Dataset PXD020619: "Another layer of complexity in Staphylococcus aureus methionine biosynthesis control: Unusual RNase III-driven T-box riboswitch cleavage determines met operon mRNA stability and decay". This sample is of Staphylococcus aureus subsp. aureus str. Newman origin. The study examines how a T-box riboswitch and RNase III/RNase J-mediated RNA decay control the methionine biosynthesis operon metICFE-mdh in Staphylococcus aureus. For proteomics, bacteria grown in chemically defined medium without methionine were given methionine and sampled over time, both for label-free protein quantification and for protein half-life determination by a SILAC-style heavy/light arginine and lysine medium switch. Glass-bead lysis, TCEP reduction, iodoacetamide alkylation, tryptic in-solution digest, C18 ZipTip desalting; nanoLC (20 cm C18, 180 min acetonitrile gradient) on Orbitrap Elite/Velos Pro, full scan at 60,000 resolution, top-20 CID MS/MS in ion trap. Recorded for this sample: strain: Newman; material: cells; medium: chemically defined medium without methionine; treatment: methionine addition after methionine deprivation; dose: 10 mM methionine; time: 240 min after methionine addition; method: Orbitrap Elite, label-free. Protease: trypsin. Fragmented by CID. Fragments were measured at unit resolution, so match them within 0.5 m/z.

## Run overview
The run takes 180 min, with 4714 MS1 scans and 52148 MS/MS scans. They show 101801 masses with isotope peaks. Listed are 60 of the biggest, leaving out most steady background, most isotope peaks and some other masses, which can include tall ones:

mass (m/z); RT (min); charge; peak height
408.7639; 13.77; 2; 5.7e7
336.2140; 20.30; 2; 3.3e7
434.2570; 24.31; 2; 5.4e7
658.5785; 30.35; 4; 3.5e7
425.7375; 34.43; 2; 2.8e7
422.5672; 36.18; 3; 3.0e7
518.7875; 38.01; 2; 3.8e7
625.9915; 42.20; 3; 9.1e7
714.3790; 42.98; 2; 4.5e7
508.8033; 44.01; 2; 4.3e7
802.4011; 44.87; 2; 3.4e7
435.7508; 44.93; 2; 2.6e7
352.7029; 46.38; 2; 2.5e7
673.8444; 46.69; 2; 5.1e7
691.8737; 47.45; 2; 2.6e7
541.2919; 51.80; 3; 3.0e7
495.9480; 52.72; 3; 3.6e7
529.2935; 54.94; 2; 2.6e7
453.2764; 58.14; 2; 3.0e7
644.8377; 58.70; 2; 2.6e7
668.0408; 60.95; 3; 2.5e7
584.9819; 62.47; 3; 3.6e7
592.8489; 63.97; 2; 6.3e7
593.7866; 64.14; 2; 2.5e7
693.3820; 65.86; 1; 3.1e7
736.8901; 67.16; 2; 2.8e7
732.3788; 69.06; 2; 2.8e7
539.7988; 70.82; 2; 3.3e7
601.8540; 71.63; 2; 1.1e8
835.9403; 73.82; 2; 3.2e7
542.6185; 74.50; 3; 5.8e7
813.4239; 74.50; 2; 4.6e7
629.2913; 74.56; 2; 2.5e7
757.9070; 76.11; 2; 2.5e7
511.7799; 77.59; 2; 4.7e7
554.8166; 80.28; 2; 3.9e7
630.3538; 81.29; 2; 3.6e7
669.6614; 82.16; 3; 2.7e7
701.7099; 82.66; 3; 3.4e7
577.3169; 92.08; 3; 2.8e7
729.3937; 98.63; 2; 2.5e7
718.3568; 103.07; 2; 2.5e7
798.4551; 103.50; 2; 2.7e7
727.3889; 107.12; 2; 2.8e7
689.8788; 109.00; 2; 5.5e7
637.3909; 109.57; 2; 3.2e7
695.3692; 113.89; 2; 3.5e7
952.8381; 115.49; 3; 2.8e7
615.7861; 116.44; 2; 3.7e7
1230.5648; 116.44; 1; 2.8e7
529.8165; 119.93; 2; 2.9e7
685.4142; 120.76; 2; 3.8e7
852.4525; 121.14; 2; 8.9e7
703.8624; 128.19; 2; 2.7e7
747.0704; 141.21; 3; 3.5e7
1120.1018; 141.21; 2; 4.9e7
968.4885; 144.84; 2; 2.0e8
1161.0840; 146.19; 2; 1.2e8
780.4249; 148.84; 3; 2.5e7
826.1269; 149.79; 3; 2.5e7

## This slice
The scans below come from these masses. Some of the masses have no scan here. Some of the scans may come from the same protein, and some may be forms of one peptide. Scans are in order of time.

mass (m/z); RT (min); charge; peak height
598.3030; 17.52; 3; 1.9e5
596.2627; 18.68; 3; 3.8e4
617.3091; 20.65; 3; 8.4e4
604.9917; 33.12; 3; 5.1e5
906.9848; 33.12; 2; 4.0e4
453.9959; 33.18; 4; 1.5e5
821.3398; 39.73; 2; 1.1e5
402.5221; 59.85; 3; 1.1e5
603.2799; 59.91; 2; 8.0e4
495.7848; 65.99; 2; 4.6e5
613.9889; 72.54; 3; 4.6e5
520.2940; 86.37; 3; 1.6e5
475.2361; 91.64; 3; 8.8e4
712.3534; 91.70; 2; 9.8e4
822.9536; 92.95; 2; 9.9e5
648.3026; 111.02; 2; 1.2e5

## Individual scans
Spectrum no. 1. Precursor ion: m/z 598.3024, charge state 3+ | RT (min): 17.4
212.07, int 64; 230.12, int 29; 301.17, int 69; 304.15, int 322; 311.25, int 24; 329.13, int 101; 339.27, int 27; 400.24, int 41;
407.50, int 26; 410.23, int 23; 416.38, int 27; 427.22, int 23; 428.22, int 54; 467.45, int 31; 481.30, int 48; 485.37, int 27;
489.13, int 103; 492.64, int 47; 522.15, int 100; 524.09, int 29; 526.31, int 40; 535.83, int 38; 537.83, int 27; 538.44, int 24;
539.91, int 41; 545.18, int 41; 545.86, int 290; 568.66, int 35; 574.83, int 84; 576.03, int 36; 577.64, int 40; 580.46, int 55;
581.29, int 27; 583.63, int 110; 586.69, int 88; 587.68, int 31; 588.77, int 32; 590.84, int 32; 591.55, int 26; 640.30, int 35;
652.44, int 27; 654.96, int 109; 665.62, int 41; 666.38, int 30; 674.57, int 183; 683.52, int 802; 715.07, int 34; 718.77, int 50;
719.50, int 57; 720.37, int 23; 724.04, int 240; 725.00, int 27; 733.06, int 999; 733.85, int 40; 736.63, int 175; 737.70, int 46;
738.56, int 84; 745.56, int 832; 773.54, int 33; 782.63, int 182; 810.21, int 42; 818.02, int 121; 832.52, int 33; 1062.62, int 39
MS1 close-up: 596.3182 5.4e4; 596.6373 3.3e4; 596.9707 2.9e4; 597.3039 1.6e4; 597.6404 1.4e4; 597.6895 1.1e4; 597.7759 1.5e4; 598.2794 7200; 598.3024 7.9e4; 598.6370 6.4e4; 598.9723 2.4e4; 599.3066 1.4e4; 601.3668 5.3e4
Matched peaks:
  304.15 y2
  832.52 y7
  535.83 y9^2
  654.96 y11^2
  683.52 y12^2
  733.06 y13^2
  489.13 y13^3
  782.63 y14^2
  522.15 y14^3
  818.02 y15^2
  545.86 y15^3
  574.83 y16^3
  230.12 b3
  329.13 b4
  428.22 b5
  481.30 b10^2
  537.83 b11^2
  652.44 b13^2
  745.56 b15^2
  674.57 y12-H2O^2
  724.04 y13-H2O^2
  212.07 b3-H2O
  311.25 b4-H2O
  410.23 b5-H2O
  736.63 b15-H2O^2
  301.17 a4
Assignment: ASAVVGTHTHIQTADER (high, 99%)
From: Uncharacterized protein (NWMN_1197, A0A0H3K7U2)

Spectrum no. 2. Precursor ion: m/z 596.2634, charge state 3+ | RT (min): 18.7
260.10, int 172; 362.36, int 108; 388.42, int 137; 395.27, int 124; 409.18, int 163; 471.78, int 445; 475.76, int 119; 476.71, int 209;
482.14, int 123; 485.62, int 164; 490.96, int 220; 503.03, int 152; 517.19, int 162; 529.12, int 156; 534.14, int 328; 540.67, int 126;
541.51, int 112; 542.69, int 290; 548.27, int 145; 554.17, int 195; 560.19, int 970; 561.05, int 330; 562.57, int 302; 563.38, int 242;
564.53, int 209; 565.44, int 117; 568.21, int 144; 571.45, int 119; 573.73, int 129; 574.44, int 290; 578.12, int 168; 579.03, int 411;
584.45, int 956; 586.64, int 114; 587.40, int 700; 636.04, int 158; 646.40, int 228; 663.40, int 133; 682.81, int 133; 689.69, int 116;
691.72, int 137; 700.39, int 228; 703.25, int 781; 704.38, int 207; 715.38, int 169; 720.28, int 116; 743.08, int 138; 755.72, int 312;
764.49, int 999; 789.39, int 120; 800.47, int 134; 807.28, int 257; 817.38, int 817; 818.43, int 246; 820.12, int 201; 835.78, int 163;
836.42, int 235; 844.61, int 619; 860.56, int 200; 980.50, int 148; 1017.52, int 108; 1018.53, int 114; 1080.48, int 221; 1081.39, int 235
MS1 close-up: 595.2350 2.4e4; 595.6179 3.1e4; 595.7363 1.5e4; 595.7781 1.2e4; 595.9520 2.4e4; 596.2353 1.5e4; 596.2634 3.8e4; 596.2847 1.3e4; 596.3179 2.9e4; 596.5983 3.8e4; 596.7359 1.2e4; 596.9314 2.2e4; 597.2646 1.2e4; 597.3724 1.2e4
Matched peaks:
  517.19 y5
  646.40 y6
  703.25 y7
  817.38 y8
  409.18 y8^2
  980.50 y9
  490.96 y9^2
  534.14 y10^2
  764.49 y14^2
  844.61 y15^2
  260.10 b2
  503.03 b4
  663.40 b5
  720.28 b6
  807.28 b7
  485.62 b8^2
  542.69 b9^2
  571.45 b10^2
  636.04 b11^2
  388.42 y4 or b3
  700.39 y13^2 or b12^2
  704.38 y7 13C
  818.43 y8 13C
Assignment: VC[Carbamidomethyl]KN[Deamidated]C[Carbamidomethyl]GSYNGEEVAAK (fairly high, 95%)
From: Large ribosomal subunit protein bL32 (rpmF, A6QFY1)

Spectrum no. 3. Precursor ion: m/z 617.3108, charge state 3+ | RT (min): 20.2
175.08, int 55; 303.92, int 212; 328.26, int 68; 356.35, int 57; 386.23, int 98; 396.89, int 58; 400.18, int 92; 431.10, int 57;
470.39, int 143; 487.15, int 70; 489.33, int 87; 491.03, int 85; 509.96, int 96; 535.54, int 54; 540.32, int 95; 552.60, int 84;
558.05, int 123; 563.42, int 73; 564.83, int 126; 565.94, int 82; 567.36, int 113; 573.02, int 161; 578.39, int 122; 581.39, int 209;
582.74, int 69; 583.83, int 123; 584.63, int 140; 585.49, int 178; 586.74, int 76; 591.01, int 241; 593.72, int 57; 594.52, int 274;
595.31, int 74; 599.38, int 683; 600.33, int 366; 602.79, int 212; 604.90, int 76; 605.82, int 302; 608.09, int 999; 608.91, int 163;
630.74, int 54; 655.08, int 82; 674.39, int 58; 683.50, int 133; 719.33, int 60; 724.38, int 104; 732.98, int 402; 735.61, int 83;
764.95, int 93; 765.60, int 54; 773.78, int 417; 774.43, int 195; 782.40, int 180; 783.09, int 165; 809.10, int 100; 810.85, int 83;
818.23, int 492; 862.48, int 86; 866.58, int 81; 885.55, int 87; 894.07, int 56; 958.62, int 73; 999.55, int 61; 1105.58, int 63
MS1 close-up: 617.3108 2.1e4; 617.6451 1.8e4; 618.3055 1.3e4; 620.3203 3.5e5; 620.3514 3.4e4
Against scan 1, this peptide measures about 57.03 Da heavier. Recurring here: that scan's y2, y11^2, y12^2, y13^2, y14^2 and y15^2. Shifted by that mass, divided by the ion's charge: scan 1's b4 to 386.23, b10^2 to 509.96, b15^2 to 773.78.
Matched peaks:
  175.08 y1
  303.92 y2
  719.33 y6
  655.08 y11^2
  683.50 y12^2
  732.98 y13^2
  782.40 y14^2
  818.23 y15^2
  386.23 b4
  509.96 b10^2
  773.78 b15^2
  674.39 y12-H2O^2
  809.10 y15-H2O^2
  764.95 b15-H2O^2
Assignment: [Carbamidomethyl]-ASAVVGTHTHIQTADER (medium, 65%); alternatively other (very low, 35%)
From: Uncharacterized protein (NWMN_1197, A0A0H3K7U2), if the peptide is right

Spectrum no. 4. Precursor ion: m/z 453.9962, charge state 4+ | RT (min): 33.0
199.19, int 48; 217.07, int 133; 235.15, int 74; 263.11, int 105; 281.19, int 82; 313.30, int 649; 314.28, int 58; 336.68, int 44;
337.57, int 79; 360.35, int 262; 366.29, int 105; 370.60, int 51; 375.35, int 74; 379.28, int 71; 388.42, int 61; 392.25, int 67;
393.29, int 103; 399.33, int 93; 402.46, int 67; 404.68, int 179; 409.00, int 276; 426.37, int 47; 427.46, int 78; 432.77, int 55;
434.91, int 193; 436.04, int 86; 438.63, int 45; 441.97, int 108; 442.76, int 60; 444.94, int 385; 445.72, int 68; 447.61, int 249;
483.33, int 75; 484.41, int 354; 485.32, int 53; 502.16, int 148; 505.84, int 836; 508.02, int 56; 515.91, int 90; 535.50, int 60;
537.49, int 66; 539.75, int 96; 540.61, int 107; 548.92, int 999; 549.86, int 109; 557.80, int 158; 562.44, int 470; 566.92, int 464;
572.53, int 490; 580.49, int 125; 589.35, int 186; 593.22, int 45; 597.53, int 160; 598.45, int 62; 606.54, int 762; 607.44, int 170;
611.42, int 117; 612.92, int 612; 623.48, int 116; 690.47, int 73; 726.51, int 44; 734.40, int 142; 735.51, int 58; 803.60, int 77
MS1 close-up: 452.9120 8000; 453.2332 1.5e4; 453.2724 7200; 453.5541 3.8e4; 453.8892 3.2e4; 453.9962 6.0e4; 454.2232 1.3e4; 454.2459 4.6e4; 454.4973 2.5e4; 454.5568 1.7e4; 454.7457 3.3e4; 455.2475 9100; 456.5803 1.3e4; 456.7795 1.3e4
Matched peaks:
  483.33 y5
  597.53 y6
  726.51 y7
  399.33 y8^2
  505.84 y10^2
  562.44 y11^2
  612.92 y12^2
  409.00 y12^3
  589.35 b5
  690.47 b6
  803.60 b7
  598.45 y6 13C
Assignment: YKPTVTIVNAENAAHGK (high, 98%)
From: Uncharacterized protein (NWMN_1197, A0A0H3K7U2)

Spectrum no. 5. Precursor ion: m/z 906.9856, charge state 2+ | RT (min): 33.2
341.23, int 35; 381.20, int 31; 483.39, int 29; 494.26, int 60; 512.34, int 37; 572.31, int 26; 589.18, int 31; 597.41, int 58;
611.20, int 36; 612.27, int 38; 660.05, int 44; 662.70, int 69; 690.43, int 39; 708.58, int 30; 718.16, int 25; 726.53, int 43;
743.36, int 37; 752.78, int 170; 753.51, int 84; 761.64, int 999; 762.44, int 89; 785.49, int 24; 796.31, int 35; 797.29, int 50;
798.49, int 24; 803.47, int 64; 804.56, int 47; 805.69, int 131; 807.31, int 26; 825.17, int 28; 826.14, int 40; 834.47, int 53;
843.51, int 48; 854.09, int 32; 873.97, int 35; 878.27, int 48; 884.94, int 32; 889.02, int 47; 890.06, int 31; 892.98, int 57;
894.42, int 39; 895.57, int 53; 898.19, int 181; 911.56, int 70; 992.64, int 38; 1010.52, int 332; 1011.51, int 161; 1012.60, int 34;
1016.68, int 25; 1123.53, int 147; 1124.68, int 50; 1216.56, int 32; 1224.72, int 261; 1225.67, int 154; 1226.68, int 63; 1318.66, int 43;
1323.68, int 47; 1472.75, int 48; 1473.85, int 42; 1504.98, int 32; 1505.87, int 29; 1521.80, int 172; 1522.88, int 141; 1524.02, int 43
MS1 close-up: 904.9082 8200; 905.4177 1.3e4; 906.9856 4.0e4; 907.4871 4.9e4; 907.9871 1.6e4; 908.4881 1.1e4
The same neutral mass as scan 4, in a different charge state and at about the same time. Recurring here: that scan's b5, b6, b7, y5, y6 and y7.
Matched peaks:
  341.23 y3
  483.39 y5
  597.41 y6
  726.53 y7
  797.29 y8
  911.56 y9
  1010.52 y10
  1123.53 y11
  1224.72 y12
  1323.68 y13
  1521.80 y15
  761.64 y15^2
  589.18 b5
  690.43 b6
  803.47 b7
  1016.68 b9
  1216.56 b11
  1472.75 b14
  805.69 b15^2
  894.42 y9-NH3
  992.64 y10-H2O
  572.31 b5-NH3
  785.49 b7-H2O
  898.19 prec-H2O^2
  1011.51 y10 13C
  1124.68 y11 13C
  1225.67 y12 13C
  1473.85 b14 13C
  1522.88 y15 13C
Assignment: YKPTVTIVNAENAAHGK (high, 99%)
From: Uncharacterized protein (NWMN_1197, A0A0H3K7U2)

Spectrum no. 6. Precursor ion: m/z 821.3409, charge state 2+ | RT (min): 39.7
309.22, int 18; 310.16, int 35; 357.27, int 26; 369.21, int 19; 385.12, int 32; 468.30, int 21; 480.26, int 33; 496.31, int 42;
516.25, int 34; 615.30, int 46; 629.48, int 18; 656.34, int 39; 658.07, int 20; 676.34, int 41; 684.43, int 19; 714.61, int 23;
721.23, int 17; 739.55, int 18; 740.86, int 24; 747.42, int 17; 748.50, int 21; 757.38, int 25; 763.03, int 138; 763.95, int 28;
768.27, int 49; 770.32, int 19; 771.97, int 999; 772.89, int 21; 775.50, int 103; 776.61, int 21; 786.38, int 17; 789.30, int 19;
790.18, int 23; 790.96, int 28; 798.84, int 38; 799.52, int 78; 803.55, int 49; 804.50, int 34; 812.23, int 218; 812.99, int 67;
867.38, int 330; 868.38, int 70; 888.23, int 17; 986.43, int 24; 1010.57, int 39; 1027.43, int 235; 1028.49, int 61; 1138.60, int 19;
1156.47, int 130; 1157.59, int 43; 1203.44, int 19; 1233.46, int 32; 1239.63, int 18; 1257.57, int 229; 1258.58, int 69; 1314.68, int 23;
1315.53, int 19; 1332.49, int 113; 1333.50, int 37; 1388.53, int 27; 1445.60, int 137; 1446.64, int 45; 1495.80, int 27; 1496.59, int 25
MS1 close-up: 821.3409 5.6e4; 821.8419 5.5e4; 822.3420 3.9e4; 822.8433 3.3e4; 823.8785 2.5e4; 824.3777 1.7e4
Matched peaks:
  310.16 y2
  496.31 y4
  656.34 y5
  770.32 y6
  867.38 y7
  1027.43 y8
  1156.47 y9
  1257.57 y10
  1388.53 y11
  1445.60 y12
  771.97 y13^2
  385.12 b4
  615.30 b6
  775.50 b7
  986.43 b9
  1332.49 b12
  763.03 y13-H2O^2
  468.30 b5-H2O
  757.38 b7-H2O
  357.27 a4
  812.23 prec-H2O^2
  776.61 b7 13C
  868.38 y7 13C
  1028.49 y8 13C
  1157.59 y9 13C
  1258.58 y10 13C
  1333.50 b12 13C
  1446.64 y12 13C
Assignment: VPGMTEC[Carbamidomethyl]PNC[Carbamidomethyl]GEYK (high, 99%)
From: Large ribosomal subunit protein bL32 (rpmF, A6QFY1)

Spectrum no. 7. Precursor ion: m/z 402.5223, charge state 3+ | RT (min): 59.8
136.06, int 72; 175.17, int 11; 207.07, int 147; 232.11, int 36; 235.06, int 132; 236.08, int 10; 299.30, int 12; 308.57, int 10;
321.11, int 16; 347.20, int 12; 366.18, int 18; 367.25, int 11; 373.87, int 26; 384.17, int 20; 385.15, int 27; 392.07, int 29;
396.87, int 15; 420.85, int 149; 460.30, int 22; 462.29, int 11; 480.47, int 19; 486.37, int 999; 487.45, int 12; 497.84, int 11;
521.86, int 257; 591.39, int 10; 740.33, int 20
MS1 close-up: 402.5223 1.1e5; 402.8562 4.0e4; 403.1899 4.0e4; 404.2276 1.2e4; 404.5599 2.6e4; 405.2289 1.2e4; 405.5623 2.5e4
Matched peaks:
  232.11 y2
  460.30 y4
  392.07 y6^2
  420.85 y7^2
  486.37 y8^2
  521.86 y9^2
  235.06 b2
  373.87 b6^2
  207.07 a2
Assignment: YAMGWHLDGR (high, 99%)
From: Uncharacterized protein (NWMN_1197, A0A0H3K7U2)

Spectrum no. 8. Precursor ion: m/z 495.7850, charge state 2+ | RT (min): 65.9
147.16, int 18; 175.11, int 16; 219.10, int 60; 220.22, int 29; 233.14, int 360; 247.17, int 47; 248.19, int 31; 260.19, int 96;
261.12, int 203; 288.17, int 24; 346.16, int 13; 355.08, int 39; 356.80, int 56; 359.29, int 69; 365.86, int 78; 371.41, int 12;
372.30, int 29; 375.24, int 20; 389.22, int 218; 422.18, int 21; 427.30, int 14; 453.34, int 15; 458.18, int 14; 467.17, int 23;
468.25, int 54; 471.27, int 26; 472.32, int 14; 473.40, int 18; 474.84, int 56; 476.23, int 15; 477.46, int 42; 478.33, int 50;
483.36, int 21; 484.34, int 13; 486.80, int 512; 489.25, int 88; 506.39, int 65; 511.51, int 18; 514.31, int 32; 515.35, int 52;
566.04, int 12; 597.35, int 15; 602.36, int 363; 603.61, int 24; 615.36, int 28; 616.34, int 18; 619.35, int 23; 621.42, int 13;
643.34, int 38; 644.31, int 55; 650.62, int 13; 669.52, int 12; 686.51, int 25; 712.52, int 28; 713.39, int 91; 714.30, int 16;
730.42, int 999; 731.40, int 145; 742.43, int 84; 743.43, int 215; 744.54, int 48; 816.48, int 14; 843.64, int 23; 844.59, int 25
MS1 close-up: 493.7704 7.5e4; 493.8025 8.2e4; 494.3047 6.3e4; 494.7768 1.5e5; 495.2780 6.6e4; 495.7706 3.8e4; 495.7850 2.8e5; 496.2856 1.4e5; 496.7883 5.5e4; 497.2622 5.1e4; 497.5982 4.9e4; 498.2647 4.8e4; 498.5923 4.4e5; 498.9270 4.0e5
Matched peaks:
  147.16 y1
  260.19 y2
  375.24 y3
  489.25 y4
  602.36 y5
  730.42 y6
  365.86 y6^2
  843.64 y7
  261.12 b2
  389.22 b3
  731.40 b6
  844.59 b7
  471.27 y4-H2O
  372.30 b3-NH3
  233.14 a2
  713.39 b6-H2O or y6-NH3
  486.80 prec-H2O^2
Assignment: FIQINDIK (high, 99%)
From: Uncharacterized protein (NWMN_1197, A0A0H3K7U2)

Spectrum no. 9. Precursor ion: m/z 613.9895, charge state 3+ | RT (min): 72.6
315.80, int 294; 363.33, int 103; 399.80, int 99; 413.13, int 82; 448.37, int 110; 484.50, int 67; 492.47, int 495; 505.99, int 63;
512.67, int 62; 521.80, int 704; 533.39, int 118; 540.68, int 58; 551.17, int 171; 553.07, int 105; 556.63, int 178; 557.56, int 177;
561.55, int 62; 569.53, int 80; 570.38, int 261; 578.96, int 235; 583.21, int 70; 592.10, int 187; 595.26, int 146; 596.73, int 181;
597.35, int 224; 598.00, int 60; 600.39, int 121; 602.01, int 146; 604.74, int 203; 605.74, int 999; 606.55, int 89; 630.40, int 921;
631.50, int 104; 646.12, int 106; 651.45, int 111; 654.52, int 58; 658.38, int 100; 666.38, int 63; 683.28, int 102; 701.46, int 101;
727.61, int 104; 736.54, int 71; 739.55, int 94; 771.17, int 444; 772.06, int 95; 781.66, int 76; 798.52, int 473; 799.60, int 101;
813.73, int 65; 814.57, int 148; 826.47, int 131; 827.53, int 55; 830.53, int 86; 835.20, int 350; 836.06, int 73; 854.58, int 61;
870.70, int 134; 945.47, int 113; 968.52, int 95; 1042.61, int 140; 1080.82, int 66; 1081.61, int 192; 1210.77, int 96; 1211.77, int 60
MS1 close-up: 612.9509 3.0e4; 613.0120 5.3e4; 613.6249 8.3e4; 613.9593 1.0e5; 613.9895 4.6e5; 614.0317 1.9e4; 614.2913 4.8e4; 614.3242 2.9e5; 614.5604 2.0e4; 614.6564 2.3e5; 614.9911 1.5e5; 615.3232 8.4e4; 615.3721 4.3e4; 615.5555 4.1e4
Matched peaks:
  363.33 y3
  533.39 y5
  630.40 y6
  315.80 y6^2
  701.46 y7
  830.53 y8
  945.47 y9
  1042.61 y10
  521.80 y10^2
  595.26 y11^2
  736.54 y14^2
  814.57 y15^2
  651.45 b6
  798.52 b7
  399.80 b7^2
  505.99 b9^2
  570.38 b10^2
  1210.77 b11
  605.74 b11^2
  654.52 b12^2
  739.55 b14^2
  561.55 b10-H2O^2
  448.37 b8^2 or b4-H2O
  683.28 b13^2 or y7-H2O
  631.50 y6 13C
  799.60 b7 13C
  1211.77 b11 13C
Assignment: LVRPANFPDEAPGIGMR (high, 99%)
From: Uncharacterized protein (NWMN_1197, A0A0H3K7U2)

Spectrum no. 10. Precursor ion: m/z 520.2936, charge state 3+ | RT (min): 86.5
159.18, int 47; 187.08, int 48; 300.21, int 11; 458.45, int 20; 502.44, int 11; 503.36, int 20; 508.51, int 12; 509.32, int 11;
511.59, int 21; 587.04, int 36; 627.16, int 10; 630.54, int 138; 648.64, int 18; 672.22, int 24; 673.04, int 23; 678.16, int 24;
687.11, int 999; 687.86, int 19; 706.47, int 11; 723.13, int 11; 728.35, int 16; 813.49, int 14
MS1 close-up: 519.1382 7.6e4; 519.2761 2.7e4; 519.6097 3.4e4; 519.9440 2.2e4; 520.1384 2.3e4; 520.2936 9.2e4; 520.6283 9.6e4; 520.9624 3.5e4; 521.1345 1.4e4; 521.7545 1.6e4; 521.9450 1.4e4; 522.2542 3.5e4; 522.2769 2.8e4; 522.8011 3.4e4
Matched peaks:
  587.04 y11^2
  630.54 y12^2
  687.11 y13^2
  672.22 y6-NH3
  159.18 a2
Assignment: SVLSGVVIDLDKEGK (fairly high, 90%)
From: Uncharacterized protein (NWMN_1197, A0A0H3K7U2)

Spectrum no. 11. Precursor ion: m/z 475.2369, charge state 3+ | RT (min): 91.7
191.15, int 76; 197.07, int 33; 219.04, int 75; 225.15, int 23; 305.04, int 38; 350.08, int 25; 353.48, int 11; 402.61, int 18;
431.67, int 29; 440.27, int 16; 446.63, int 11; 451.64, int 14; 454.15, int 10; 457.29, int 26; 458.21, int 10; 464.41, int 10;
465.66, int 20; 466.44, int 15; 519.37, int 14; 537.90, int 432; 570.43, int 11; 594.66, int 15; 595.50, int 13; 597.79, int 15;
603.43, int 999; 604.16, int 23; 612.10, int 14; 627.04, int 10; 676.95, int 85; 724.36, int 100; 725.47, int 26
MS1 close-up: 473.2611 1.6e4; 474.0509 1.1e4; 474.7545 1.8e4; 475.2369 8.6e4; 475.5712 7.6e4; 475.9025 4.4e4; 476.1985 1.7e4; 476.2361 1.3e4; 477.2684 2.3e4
Matched peaks:
  431.67 y7^2
  537.90 y9^2
  603.43 y10^2
  676.95 y11^2
  219.04 b2
  350.08 b3
  191.15 a2
Assignment: AFMPDIDDPFKK (fairly high, 90%)
From: Uncharacterized protein (NWMN_1197, A0A0H3K7U2)

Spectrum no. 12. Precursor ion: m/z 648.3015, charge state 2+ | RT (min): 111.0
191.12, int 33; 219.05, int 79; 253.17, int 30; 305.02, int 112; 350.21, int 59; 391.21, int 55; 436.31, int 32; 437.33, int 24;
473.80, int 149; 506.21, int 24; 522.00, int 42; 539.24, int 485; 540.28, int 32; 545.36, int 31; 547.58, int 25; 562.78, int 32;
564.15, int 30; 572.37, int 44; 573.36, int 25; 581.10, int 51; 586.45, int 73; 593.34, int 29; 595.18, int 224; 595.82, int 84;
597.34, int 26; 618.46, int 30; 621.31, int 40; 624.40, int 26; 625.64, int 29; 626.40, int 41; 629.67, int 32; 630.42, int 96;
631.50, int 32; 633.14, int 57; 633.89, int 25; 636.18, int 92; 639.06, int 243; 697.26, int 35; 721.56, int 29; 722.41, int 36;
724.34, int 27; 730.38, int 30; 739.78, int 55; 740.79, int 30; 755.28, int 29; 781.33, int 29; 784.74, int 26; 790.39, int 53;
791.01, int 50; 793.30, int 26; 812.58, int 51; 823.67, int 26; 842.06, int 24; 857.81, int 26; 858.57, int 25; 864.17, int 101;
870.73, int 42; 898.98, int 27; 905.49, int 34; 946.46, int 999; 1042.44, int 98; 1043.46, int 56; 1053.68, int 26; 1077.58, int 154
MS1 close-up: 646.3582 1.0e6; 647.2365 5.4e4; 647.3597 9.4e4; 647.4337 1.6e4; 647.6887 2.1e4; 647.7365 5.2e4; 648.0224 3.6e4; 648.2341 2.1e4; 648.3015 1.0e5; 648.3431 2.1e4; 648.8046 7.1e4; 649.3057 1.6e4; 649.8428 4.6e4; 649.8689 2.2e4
Relative to scan 11, this peptide measures about 128.10 Da lighter. The peaks in common include scan 11's b2 and b3. Shifted by that mass, divided by the ion's charge: scan 11's y9^2 to 473.80 (y8^2 here), y10^2 to 539.24 (y9^2 here).
Matched peaks:
  391.21 y3
  506.21 y4
  621.31 y5
  946.46 y8
  473.80 y8^2
  1077.58 y9
  539.24 y9^2
  219.05 b2
  350.21 b3
  790.39 b7
  905.49 b8
  191.12 a2
  639.06 prec-H2O^2
Assignment: AFMPDIDDPFK (high, 98%)
From: Uncharacterized protein (NWMN_1197, A0A0H3K7U2)

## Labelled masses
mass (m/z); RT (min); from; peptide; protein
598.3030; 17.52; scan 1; ASAVVGTHTHIQTADER; Uncharacterized protein (A0A0H3K7U2)
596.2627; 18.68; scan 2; VC[Carbamidomethyl]KN[Deamidated]C[Carbamidomethyl]GSYNGEEVAAK; rpmF
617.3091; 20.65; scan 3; [Carbamidomethyl]-ASAVVGTHTHIQTADER (uncertain); Uncharacterized protein (A0A0H3K7U2), if the peptide is right
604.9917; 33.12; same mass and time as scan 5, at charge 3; YKPTVTIVNAENAAHGK; Uncharacterized protein (A0A0H3K7U2)
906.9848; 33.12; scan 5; YKPTVTIVNAENAAHGK; Uncharacterized protein (A0A0H3K7U2)
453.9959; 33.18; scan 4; YKPTVTIVNAENAAHGK; Uncharacterized protein (A0A0H3K7U2)
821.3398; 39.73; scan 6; VPGMTEC[Carbamidomethyl]PNC[Carbamidomethyl]GEYK; rpmF
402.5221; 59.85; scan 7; YAMGWHLDGR; Uncharacterized protein (A0A0H3K7U2)
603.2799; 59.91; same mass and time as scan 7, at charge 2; YAMGWHLDGR; Uncharacterized protein (A0A0H3K7U2)
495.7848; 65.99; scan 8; FIQINDIK; Uncharacterized protein (A0A0H3K7U2)
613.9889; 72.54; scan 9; LVRPANFPDEAPGIGMR; Uncharacterized protein (A0A0H3K7U2)
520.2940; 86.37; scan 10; SVLSGVVIDLDKEGK; Uncharacterized protein (A0A0H3K7U2)
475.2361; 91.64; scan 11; AFMPDIDDPFKK; Uncharacterized protein (A0A0H3K7U2)
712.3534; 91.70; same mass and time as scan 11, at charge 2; AFMPDIDDPFKK; Uncharacterized protein (A0A0H3K7U2)
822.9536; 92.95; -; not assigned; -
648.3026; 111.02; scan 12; AFMPDIDDPFK; Uncharacterized protein (A0A0H3K7U2)

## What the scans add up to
- Scans 1, 4, 5, 7, 8, 9, 10, 11 and 12: 8 peptides of Uncharacterized protein (NWMN_1197, A0A0H3K7U2). These scans cover residues 29-45, 85-109, 119-130, 158-184 and 233-247 of its 265 residues. Scan 3 may belong here too.
- Scans 2 and 6: 2 peptides of Large ribosomal subunit protein bL32 (rpmF, A6QFY1). These scans cover residues 24-37 and 42-57 of its 57 residues.